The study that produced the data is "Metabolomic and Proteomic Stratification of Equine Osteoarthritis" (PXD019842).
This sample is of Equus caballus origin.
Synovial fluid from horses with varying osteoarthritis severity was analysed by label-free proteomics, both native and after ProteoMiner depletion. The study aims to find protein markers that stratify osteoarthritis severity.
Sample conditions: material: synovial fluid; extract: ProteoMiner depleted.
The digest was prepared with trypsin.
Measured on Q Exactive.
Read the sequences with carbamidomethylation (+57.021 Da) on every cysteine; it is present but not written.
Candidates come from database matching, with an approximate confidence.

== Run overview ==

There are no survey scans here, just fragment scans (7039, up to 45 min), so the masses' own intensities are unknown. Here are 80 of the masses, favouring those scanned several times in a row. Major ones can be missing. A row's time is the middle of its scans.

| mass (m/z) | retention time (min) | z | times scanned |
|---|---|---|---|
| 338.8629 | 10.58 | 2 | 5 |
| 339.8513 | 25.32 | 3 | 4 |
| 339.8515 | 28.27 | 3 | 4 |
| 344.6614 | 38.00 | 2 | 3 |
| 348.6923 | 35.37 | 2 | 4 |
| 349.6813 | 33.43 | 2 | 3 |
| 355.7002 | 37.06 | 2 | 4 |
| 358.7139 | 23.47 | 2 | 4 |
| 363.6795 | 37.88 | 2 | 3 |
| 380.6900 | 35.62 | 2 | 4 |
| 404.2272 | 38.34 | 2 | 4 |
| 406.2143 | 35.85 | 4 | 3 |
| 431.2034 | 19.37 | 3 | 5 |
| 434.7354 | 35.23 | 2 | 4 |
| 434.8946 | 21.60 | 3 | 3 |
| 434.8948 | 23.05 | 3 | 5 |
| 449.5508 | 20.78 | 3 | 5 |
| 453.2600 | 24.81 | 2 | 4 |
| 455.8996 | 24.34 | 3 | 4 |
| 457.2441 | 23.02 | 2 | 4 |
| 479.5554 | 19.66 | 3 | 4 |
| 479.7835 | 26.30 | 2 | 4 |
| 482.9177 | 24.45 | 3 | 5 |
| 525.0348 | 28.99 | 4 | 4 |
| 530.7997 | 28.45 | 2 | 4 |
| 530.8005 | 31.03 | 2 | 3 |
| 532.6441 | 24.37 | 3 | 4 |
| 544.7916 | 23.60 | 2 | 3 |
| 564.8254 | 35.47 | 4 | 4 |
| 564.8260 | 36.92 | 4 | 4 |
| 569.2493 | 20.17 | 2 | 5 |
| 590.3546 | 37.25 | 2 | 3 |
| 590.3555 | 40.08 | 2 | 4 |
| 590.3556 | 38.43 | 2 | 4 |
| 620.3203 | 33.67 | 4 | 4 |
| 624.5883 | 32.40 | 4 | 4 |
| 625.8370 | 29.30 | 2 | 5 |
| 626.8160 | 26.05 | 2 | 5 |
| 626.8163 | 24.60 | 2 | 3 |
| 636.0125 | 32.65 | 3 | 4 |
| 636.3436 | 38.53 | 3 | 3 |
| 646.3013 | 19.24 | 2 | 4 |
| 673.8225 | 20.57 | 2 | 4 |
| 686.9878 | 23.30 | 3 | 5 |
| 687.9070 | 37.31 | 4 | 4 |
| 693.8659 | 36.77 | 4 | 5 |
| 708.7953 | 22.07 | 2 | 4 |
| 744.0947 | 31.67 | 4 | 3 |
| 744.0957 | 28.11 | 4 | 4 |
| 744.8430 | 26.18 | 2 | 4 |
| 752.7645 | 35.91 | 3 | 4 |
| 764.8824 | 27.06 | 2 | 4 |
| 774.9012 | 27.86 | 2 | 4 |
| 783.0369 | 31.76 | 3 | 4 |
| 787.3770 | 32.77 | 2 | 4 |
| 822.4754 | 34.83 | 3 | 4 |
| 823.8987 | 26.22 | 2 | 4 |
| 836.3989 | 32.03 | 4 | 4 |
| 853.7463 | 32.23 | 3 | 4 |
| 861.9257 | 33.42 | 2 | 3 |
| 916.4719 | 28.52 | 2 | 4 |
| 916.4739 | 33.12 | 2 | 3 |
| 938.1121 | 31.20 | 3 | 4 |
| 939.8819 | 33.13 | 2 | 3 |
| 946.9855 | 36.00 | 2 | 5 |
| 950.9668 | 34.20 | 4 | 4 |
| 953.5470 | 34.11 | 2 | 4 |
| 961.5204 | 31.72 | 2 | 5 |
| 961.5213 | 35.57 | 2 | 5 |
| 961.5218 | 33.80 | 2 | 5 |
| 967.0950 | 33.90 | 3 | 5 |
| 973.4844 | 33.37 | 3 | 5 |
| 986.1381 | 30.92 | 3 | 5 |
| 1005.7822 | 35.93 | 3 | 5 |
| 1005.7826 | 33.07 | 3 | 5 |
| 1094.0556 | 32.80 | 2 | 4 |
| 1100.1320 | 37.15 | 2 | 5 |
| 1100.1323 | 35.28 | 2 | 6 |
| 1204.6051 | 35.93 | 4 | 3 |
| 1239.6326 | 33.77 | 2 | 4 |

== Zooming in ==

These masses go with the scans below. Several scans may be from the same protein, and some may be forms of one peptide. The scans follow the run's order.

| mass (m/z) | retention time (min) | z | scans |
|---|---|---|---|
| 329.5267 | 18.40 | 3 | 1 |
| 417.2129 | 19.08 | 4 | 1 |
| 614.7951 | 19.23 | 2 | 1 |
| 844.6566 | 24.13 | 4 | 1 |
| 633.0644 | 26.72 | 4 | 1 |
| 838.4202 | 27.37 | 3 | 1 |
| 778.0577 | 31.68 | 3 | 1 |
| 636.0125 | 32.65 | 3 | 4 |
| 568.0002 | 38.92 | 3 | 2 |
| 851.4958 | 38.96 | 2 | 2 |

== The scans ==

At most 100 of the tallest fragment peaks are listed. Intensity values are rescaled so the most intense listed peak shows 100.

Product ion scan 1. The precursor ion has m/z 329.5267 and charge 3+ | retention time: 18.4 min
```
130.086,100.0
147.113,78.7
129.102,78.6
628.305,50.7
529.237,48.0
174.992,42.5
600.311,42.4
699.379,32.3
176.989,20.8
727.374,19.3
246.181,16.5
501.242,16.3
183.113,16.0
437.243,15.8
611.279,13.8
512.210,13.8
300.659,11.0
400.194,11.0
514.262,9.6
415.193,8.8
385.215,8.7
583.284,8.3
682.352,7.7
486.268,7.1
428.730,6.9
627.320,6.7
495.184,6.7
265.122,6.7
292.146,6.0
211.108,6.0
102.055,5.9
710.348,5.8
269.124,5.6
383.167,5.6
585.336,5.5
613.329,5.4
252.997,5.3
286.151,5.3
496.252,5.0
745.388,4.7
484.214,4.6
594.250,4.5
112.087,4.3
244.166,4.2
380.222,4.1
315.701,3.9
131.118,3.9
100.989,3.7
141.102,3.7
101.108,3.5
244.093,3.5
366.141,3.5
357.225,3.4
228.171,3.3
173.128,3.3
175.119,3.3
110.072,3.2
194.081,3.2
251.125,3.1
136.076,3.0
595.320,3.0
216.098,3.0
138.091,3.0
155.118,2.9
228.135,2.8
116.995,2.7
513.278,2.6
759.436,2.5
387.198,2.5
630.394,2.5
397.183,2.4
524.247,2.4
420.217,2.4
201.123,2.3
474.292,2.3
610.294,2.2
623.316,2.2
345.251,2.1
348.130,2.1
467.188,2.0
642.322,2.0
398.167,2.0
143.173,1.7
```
Proposed peptides: {"LNEREVVK": "99%"}
Source protein: Serpin family D member 1 (SERPIND1, F7BM31)
What each peak is:
101.108 imm. K
102.055 imm. E
112.087 imm. R-NH3
129.102 y(1)-H2O
130.086 y(1)-NH3
147.113 y(1)
173.128 y(3)^2+
211.108 b(2)-NH3
228.135 b(2)
228.171 y(2)-H2O
246.181 y(2)
315.701 y(5)^2+
345.251 y(3)
380.222 y(6)^2+
397.183 int ERE-H2O
400.194 int NER
415.193 int ERE
428.730 y(7)-NH3^2+
437.243 y(7)^2+
474.292 y(4)
496.252 b(4)-NH3
513.278 b(4)
514.262 int EREV
529.237 int NERE
630.394 y(5)
642.322 b(5)
759.436 y(6)

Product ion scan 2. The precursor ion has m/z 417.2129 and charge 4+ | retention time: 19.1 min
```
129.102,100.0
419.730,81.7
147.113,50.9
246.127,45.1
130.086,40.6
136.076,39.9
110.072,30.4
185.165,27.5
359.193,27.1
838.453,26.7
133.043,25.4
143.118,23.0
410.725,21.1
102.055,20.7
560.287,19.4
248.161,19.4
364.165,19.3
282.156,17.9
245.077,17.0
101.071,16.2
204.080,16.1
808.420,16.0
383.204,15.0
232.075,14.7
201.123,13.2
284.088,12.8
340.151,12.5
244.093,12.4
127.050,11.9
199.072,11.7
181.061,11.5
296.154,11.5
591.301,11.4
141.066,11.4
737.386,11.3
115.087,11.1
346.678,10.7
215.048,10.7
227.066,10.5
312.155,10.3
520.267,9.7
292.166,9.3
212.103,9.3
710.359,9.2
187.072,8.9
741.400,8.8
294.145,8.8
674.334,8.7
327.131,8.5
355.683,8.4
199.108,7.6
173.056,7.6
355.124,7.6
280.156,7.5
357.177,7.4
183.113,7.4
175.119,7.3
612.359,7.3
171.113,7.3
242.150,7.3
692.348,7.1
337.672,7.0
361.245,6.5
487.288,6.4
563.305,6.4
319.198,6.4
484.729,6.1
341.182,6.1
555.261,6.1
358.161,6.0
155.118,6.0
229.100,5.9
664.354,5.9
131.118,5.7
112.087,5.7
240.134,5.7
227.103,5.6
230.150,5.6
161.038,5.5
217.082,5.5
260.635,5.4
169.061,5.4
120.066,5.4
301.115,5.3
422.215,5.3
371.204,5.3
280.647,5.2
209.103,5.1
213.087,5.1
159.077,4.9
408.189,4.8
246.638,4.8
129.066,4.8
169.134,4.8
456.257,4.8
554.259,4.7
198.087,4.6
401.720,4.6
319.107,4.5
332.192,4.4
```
Proposed peptides: {"EDLQGDAVPERHATK": "99%"}
Source protein: Serpin family A member 1 (SERPINA1, A0A5F5PRE7)
What each peak is:
101.071 imm. Q
102.055 a(1)
110.072 imm. H
112.087 imm. R-NH3
129.102 y(1)-H2O
130.086 y(1)-NH3
147.113 y(1)
217.082 a(2)
227.066 b(2)-H2O
230.150 y(2)-H2O
244.093 int GDA
245.077 b(2)
248.161 y(2)
280.156 y(7)^3+
301.115 int QGD
319.198 y(3)
340.151 b(3)-H2O
357.177 int DLQ
358.161 b(3)
371.204 y(6)^2+
383.204 int PER
410.725 y(7)-H2O^2+
419.730 y(7)^2+
456.257 y(4)
520.267 int PERH
591.301 int PERHA
612.359 y(5)
692.348 int PERHAT
741.400 y(6)
838.453 y(7)
Likely also present: IVACASYKPDK, charge 3, m/z 417.89; its peaks: y(3) 359.193, y(4) 487.288, y(6) 737.386, y(7) 808.420

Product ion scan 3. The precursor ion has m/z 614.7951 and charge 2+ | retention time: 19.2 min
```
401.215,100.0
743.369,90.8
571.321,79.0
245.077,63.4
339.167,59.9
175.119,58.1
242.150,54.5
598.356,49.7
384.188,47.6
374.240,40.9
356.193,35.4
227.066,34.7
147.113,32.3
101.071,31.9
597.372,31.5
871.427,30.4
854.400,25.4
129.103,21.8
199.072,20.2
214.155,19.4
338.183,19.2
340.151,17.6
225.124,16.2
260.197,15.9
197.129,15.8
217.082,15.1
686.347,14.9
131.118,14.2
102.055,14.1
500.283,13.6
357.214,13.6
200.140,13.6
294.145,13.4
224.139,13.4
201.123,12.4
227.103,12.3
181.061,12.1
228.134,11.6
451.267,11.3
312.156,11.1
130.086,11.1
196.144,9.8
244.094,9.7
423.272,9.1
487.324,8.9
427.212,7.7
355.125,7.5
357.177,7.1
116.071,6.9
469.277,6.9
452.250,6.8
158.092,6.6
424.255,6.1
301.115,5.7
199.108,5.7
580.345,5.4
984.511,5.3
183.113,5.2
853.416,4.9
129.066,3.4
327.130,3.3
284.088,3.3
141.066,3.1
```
Proposed peptides: {"EDLQGDAVPER": "99%"}
Source protein: Serpin family A member 1 (SERPINA1, A0A5F5PRE7)
What each peak is:
101.071 imm. Q
102.055 a(1)
158.092 y(1)-NH3
175.119 y(1)
197.129 int VP
199.108 int PE-CO
214.155 int LQ-CO
217.082 a(2)
227.066 b(2)-H2O
227.103 int PE
242.150 int LQ
244.094 int GDA
245.077 b(2)
301.115 int QGD
340.151 b(3)-H2O
357.177 int DLQ
384.188 y(3)-NH3
401.215 y(3)
427.212 y(8)-H2O^2+
500.283 y(4)
571.321 y(5)
686.347 y(6)
743.369 y(7)
853.416 y(8)-H2O
854.400 y(8)-NH3
871.427 y(8)
984.511 y(9)

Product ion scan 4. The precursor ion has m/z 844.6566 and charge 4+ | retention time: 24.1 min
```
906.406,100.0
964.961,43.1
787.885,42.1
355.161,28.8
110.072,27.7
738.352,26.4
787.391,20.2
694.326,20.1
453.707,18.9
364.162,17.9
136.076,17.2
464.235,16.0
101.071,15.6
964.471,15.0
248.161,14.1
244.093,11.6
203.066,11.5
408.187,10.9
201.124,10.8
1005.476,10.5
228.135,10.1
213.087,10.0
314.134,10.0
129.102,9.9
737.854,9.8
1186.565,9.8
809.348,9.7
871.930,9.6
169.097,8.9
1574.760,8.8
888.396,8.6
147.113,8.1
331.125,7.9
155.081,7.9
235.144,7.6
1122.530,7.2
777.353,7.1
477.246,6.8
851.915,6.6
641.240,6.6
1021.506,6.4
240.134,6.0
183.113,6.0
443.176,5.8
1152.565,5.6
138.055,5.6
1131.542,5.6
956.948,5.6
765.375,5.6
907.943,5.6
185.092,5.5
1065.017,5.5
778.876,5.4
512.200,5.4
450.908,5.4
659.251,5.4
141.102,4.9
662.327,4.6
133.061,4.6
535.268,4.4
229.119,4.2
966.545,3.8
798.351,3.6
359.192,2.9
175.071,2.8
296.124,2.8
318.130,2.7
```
Proposed peptides: {"PEHLGQNGVQREEVPAADLSDQVPDTESETK": "90%"}
Source protein: Complement C3 (C3, A0A9L0RG95)
What each peak is:
101.071 imm. Q
110.072 imm. H
129.102 y(1)-H2O
141.102 int PA-CO
147.113 y(1)
169.097 int PA
175.071 int SD-CO
183.113 int LS-H2O
185.092 int PD-CO
201.124 int LS
203.066 int SD
213.087 int PD
228.135 int VQ
229.119 int EV
240.134 int PAA
244.093 int DQ
248.161 y(2)
296.124 int PDT-H2O
314.134 int PDT
318.130 int TES
331.125 int SDQ
355.161 int PAAD
359.192 y(3)-H2O
364.162 b(3)
443.176 int PDTE
453.707 y(8)^2+
464.235 y(4)
477.246 b(4)
659.251 int PDTESE
662.327 b(6)
694.326 y(6)
737.854 b(13)^2+
778.876 b(14)-NH3^2+
787.391 b(14)^2+
809.348 y(7)
888.396 y(8)-H2O
906.406 y(8)
964.471 b(18)^2+
1005.476 y(9)

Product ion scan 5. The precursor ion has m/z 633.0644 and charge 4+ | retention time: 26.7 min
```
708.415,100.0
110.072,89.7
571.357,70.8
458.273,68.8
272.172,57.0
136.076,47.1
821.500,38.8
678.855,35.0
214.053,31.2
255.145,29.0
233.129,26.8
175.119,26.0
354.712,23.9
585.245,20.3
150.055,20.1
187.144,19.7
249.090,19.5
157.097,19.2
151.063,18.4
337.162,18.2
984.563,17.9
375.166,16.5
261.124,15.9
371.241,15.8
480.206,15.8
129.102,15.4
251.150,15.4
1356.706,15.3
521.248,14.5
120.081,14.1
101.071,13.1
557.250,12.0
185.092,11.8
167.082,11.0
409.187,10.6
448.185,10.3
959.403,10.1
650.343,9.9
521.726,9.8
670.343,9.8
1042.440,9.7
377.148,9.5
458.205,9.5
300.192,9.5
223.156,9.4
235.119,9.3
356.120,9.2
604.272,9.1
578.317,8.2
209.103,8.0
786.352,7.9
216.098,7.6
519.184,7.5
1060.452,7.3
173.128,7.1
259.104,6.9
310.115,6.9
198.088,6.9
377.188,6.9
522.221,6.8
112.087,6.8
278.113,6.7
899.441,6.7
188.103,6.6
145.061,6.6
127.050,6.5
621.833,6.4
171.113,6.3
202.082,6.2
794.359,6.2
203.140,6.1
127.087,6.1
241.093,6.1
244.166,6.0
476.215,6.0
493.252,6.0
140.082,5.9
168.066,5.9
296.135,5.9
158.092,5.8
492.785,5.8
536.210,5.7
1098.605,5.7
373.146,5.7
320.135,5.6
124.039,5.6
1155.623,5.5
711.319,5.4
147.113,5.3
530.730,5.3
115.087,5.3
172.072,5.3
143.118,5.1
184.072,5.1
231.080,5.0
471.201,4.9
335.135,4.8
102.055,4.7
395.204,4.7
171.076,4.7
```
Proposed peptides: {"TM[Oxidation]QAHPYNTLGGSGNYLHLSVPR": "99%"}
Source protein: Complement C3 (C3, A0A9L0RG95)
What each peak is:
101.071 imm. Q
110.072 imm. H
112.087 imm. R-NH3
127.050 int GS-H2O
136.076 imm. Y
143.118 int LG-CO
145.061 int GS
158.092 y(1)-NH3
171.113 int LG
172.072 int GN
175.119 y(1)
184.072 int GGS-H2O
185.092 b(2)-CH4SO
188.103 int NT-CO
198.088 int NT-H2O
202.082 int GGS
209.103 int AH
216.098 int NT
223.156 int LH-CO
231.080 b(2)-H2O
233.129 int PY-CO
235.119 int HP
241.093 int SGN-H2O
249.090 b(2)
251.150 int LH
255.145 y(2)-NH3
259.104 int SGN
261.124 int PY
272.172 y(2)
278.113 int YN
300.192 int LSV
335.135 int GNY
337.162 int QAH
354.712 y(6)^2+
371.241 y(3)
375.166 int PYN
377.148 b(3)
448.185 b(4)
458.273 y(4)
471.201 b(8)-H2O^2+
476.215 int PYNT
480.206 b(8)^2+
492.785 y(8)^2+
521.248 b(5)-CH4SO
521.726 b(9)-H2O^2+
522.221 b(9)-NH3^2+
530.730 b(9)^2+
557.250 a(5)
571.357 y(5)
578.317 y(10)^2+
585.245 b(5)
621.833 y(11)^2+
650.343 y(12)^2+
670.343 y(13)-NH3^2+
678.855 y(13)^2+
708.415 y(6)
821.500 y(7)
959.403 b(8)
984.563 y(8)
1042.440 b(9)-H2O
1060.452 b(9)
1098.605 y(9)
1155.623 y(10)
1356.706 y(13)

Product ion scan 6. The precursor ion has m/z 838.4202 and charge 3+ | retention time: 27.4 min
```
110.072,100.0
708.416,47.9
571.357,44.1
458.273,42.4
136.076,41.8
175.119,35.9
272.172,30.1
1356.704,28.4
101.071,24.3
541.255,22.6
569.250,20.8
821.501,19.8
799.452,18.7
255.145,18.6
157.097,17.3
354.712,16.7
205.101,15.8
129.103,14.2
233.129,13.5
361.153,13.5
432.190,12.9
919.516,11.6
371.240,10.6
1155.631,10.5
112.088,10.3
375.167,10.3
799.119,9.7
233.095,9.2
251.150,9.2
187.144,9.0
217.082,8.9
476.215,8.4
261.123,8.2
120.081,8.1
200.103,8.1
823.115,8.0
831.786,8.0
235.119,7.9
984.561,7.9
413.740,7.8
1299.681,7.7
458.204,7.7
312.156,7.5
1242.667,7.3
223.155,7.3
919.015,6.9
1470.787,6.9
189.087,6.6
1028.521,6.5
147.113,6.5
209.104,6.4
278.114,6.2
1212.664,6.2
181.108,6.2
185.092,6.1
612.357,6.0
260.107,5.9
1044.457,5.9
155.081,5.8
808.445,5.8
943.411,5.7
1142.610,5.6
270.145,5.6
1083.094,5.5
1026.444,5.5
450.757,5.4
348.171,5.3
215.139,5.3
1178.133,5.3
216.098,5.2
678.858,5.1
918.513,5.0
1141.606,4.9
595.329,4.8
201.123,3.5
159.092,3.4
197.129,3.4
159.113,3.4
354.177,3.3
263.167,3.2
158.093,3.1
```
Compared with scan 5, the neutral mass is about 15.99 Da lighter. The peaks in common include scan 5's y(5), y(6), y(6)^2+, y(7), y(8), y(10), y(13) and y(13)^2+. Shifted by that mass: scan 5's b(2) to 233.095, b(3) to 361.153, b(4) to 432.190, b(5) to 569.250, b(8) to 943.411.
Proposed peptides: {"TMQAHPYNTLGGSGNYLHLSVPR": "99%"}
Source protein: Complement C3 (C3, A0A9L0RG95)
What each peak is:
101.071 imm. Q
110.072 imm. H
112.088 imm. R-NH3
136.076 imm. Y
158.093 y(1)-NH3
175.119 y(1)
181.108 int AH-CO
187.144 int TL-CO
197.129 int VP
200.103 int QA
201.123 int LS
205.101 a(2)
209.104 int AH
215.139 int TL
216.098 int NT
223.155 int LH-CO
233.095 b(2)
233.129 int PY-CO
235.119 int HP
251.150 int LH
255.145 y(2)-NH3
260.107 int MQ
261.123 int PY
272.172 y(2)
278.114 int YN
354.712 y(6)^2+
361.153 b(3)
371.240 y(3)
375.167 int PYN
432.190 b(4)
458.273 y(4)
476.215 int PYNT
541.255 a(5)
569.250 b(5)
571.357 y(5)
678.858 y(13)^2+
708.416 y(6)
821.501 y(7)
943.411 b(8)
984.561 y(8)
1026.444 b(9)-H2O
1044.457 b(9)
1155.631 y(10)
1242.667 y(11)
1299.681 y(12)
1356.704 y(13)

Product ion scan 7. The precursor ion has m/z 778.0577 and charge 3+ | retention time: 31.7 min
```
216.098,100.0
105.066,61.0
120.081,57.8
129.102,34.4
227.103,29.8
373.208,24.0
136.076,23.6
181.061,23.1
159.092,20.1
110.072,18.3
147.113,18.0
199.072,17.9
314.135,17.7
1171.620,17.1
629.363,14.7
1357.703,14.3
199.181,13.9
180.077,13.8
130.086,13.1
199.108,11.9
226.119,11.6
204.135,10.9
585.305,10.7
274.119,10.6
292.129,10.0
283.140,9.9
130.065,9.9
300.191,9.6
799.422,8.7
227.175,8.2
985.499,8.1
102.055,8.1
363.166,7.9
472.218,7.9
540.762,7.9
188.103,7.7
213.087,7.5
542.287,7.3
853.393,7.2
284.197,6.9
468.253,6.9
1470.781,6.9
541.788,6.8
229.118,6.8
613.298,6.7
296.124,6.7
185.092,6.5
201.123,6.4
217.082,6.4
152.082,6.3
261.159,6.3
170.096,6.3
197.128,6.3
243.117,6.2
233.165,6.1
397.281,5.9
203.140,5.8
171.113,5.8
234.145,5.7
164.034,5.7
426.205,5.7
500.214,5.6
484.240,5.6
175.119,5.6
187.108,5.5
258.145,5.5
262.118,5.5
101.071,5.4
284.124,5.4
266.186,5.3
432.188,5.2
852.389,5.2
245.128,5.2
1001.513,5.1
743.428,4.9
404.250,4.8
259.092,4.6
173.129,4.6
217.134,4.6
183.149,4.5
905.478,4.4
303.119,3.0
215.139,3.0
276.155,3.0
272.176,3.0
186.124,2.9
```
Proposed peptides: {"SQFPESWLWGIEELKEPEK": "99%"}
Source protein: a variant or close relative of Complement C3 (C3, A0A9L0RG95)
What each peak is:
101.071 imm. Q
102.055 imm. E
120.081 imm. F
129.102 y(1)-H2O
130.086 y(1)-NH3
147.113 y(1)
159.092 imm. W
187.108 y(3)^2+
188.103 a(2)
199.072 b(2)-NH3
216.098 b(2)
243.117 y(4)-NH3^2+
258.145 y(2)-H2O
276.155 y(2)
296.124 int PES-H2O
314.135 int PES
363.166 b(3)
373.208 y(3)
484.240 y(4)-H2O
500.214 int PESW
613.298 int PESWL
743.428 y(6)
985.499 y(16)^2+
1001.513 y(8)
1171.620 y(10)
1357.703 y(11)
1470.781 y(12)

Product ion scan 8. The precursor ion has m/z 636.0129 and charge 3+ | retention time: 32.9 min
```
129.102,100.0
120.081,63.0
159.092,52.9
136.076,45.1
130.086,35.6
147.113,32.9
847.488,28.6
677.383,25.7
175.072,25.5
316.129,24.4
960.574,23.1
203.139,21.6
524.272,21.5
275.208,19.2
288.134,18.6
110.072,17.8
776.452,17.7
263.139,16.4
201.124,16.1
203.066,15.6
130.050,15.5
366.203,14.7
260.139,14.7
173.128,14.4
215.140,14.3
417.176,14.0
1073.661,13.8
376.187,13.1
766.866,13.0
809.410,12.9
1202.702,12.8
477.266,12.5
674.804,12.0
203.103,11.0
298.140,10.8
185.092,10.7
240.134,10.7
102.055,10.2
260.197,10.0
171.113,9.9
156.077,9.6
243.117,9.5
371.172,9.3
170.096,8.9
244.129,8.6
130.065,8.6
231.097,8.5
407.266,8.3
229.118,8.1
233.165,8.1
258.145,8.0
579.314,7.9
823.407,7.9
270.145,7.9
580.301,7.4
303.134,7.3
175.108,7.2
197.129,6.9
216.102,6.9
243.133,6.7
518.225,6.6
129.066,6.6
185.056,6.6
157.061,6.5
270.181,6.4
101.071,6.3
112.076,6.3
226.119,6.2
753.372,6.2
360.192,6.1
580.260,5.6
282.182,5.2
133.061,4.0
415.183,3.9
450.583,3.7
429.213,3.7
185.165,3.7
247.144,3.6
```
Proposed peptides: {"DSITTWEILAVSLSDKK": "99%"}
Source protein: Complement C3 (C3, A0A9L0RG95)
What each peak is:
102.055 imm. E
129.102 y(1)-H2O
130.086 y(1)-NH3
147.113 y(1)
159.092 imm. W
175.072 a(2)
185.056 b(2)-H2O
203.066 b(2)
240.134 int AVS-H2O
258.145 int AVS
275.208 y(2)
298.140 b(3)-H2O
417.176 int TWE
429.213 int WEI
477.266 y(4)
518.225 int TTWE
677.383 y(6)
776.452 y(7)
847.488 y(8)
960.574 y(9)
1073.661 y(10)
1202.702 y(11)

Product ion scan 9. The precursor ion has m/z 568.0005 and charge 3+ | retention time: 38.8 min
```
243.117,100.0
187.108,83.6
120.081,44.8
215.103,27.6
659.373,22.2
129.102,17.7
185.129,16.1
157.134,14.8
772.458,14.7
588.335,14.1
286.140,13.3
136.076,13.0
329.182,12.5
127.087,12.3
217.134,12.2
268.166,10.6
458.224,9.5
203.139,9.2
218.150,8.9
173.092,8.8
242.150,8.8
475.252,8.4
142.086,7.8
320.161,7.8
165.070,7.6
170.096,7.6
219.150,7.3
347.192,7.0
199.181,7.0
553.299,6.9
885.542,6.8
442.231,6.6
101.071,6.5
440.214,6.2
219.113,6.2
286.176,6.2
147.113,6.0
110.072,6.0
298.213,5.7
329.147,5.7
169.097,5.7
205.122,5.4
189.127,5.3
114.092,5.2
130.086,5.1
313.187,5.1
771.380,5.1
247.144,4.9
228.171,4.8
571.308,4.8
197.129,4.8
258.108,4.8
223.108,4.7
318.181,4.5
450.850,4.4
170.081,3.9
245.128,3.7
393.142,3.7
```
Proposed peptides: {"DVALTAFVLIALQEAK": "99%"}
Source protein: a variant or close relative of Complement C3 (C3, A0A9L0RG95)
What each peak is:
101.071 imm. Q
120.081 imm. F
129.102 y(1)-H2O
130.086 y(1)-NH3
147.113 y(1)
157.134 int AL-CO
173.092 int TA
185.129 int AL
187.108 a(2)
215.103 b(2)
218.150 y(2)
219.113 int AF
219.150 int FV-CO
242.150 int LQ
247.144 int FV
258.108 int QE
268.166 int ALT-H2O
286.140 b(3)
286.176 int ALT
298.213 int LIA
313.187 int ALQ
318.181 int AFV
320.161 int TAF
329.147 int QEA
329.182 y(3)-H2O
347.192 y(3)
442.231 int ALQE
458.224 y(4)-NH3
475.252 y(4)
553.299 b(6)-H2O
571.308 b(6)
588.335 y(5)
659.373 y(6)
772.458 y(7)
885.542 y(8)

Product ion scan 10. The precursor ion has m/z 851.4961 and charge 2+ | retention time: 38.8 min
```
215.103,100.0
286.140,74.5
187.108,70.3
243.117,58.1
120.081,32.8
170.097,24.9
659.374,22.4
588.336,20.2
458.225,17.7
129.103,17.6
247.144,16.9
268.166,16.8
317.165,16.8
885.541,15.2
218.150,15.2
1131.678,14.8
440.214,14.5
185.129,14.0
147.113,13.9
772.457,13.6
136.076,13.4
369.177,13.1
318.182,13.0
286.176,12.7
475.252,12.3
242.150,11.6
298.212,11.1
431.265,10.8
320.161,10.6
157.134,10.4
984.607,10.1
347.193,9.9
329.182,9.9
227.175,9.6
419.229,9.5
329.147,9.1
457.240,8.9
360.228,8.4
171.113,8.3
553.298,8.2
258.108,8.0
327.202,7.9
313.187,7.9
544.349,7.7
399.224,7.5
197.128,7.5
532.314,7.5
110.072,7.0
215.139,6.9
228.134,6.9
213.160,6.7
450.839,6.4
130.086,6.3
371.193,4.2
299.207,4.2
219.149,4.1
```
The same neutral mass as scan 9, in a different charge state and at about the same time. The peaks in common include that scan's y(1), y(2), y(3), y(4), y(5), y(6), y(7) and y(8).
Proposed peptides: {"DVALTAFVLIALQEAK": "99%"}
Source protein: a variant or close relative of Complement C3 (C3, A0A9L0RG95)
What each peak is:
120.081 imm. F
129.103 y(1)-H2O
130.086 y(1)-NH3
147.113 y(1)
157.134 int AL-CO
171.113 int VA
185.129 int AL
187.108 a(2)
197.128 int LT-H2O
213.160 int VL
215.103 b(2)
215.139 int LT
218.150 y(2)
219.149 int FV-CO
227.175 int LI
242.150 int LQ
247.144 int FV
258.108 int QE
268.166 int ALT-H2O
286.140 b(3)
286.176 int ALT
298.212 int LIA
313.187 int ALQ
318.182 int AFV
320.161 int TAF
329.147 int QEA
329.182 y(3)-H2O
347.193 y(3)
360.228 int FVL
371.193 int LQE
399.224 b(4)
419.229 int TAFV
431.265 int AFVL
457.240 y(4)-H2O
458.225 y(4)-NH3
475.252 y(4)
553.298 b(6)-H2O
588.336 y(5)
659.374 y(6)
772.457 y(7)
885.541 y(8)
984.607 y(9)
1131.678 y(10)

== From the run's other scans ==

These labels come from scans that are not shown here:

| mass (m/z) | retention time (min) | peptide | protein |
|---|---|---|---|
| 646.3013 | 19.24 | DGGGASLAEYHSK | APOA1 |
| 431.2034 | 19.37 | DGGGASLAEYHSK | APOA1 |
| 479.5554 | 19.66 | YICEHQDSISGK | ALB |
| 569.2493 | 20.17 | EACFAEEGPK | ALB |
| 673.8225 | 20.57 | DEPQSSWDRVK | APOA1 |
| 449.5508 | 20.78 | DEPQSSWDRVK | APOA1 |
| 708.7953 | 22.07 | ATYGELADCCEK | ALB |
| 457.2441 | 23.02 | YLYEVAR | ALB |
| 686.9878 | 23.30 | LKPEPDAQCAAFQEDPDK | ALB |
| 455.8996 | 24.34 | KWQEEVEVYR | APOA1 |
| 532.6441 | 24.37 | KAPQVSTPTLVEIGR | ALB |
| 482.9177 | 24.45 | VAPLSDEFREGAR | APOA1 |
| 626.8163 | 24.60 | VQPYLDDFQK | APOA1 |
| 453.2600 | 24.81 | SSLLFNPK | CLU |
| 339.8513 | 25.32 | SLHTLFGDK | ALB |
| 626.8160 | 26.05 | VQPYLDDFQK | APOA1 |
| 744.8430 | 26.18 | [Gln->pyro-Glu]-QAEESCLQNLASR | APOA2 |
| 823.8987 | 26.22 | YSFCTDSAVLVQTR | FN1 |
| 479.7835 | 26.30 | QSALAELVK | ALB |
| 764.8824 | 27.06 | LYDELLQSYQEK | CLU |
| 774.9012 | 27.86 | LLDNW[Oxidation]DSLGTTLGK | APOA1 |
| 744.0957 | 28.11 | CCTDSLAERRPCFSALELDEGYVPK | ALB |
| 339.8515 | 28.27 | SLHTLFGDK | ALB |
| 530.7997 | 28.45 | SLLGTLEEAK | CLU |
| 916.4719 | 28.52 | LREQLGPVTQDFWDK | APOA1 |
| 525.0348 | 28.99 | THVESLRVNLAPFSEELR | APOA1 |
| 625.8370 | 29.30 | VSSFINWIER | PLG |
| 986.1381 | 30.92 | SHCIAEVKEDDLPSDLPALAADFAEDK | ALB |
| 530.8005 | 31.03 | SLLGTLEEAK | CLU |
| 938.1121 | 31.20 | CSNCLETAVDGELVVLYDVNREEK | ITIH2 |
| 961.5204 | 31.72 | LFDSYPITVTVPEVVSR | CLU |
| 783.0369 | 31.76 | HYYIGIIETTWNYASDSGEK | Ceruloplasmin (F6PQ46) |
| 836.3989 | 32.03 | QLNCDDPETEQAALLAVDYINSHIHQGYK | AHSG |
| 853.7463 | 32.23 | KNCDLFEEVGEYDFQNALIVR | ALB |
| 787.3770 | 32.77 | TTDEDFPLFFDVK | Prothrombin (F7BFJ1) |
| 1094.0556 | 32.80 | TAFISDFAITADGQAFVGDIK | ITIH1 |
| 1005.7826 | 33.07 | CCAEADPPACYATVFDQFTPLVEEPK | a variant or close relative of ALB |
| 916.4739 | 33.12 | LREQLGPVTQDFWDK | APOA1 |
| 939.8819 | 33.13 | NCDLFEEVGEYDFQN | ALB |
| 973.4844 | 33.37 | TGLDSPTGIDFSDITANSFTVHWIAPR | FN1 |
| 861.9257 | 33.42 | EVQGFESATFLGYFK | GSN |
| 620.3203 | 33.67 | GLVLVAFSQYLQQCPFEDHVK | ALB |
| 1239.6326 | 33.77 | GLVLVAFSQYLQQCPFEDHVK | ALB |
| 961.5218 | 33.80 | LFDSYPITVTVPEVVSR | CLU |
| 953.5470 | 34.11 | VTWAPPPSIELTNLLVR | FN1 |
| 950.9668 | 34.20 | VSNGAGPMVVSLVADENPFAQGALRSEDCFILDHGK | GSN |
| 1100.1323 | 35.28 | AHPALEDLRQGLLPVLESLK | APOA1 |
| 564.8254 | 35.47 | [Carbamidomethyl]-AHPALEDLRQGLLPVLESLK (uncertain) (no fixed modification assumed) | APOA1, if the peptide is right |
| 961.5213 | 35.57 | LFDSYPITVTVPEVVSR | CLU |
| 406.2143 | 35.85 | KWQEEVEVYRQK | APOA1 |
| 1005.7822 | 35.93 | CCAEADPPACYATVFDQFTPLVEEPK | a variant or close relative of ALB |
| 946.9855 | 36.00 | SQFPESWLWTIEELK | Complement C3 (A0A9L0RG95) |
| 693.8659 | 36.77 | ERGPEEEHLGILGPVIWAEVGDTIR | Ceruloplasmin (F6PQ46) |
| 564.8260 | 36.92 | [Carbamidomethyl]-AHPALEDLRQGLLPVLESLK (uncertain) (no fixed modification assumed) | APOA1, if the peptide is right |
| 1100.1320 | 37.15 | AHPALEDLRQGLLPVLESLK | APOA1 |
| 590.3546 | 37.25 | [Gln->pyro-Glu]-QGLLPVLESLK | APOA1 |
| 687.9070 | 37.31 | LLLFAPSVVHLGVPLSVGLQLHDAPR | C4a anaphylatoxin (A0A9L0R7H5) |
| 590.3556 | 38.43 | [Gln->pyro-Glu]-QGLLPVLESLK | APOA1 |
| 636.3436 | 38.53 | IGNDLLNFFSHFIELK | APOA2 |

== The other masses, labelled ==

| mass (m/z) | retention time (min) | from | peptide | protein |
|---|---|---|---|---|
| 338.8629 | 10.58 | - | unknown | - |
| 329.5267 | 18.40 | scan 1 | LNEREVVK | SERPIND1 |
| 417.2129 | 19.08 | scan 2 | EDLQGDAVPERHATK | SERPINA1 |
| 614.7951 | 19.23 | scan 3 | EDLQGDAVPER | SERPINA1 |
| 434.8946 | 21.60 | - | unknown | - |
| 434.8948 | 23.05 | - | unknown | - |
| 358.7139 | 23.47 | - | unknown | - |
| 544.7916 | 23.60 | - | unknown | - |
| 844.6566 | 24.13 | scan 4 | PEHLGQNGVQREEVPAADLSDQVPDTESETK | Complement C3 (A0A9L0RG95) |
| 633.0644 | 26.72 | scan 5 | TM[Oxidation]QAHPYNTLGGSGNYLHLSVPR | Complement C3 (A0A9L0RG95) |
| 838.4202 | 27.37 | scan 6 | TMQAHPYNTLGGSGNYLHLSVPR | Complement C3 (A0A9L0RG95) |
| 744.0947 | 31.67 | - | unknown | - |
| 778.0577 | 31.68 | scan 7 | SQFPESWLWGIEELKEPEK | a variant or close relative of Complement C3 (A0A9L0RG95) |
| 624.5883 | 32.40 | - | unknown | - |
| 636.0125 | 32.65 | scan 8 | DSITTWEILAVSLSDKK | Complement C3 (A0A9L0RG95) |
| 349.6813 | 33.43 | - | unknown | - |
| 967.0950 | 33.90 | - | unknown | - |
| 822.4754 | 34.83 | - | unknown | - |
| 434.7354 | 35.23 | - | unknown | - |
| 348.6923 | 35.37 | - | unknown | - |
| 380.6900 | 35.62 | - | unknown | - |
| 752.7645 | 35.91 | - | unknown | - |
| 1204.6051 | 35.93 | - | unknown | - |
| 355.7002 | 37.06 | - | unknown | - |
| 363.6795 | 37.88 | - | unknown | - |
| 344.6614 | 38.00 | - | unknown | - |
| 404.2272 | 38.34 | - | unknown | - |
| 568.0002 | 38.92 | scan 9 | DVALTAFVLIALQEAK | a variant or close relative of Complement C3 (A0A9L0RG95) |
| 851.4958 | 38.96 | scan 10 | DVALTAFVLIALQEAK | a variant or close relative of Complement C3 (A0A9L0RG95) |
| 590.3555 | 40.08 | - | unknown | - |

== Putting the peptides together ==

- Scans 2 and 3: 2 peptides of Serpin family A member 1 (SERPINA1, A0A5F5PRE7). These scans cover residues 25-39 of its 462 residues.
- Scans 4, 5, 6, 7, 8, 9 and 10: 5 peptides of Complement C3 (C3, A0A9L0RG95) or of its close relatives.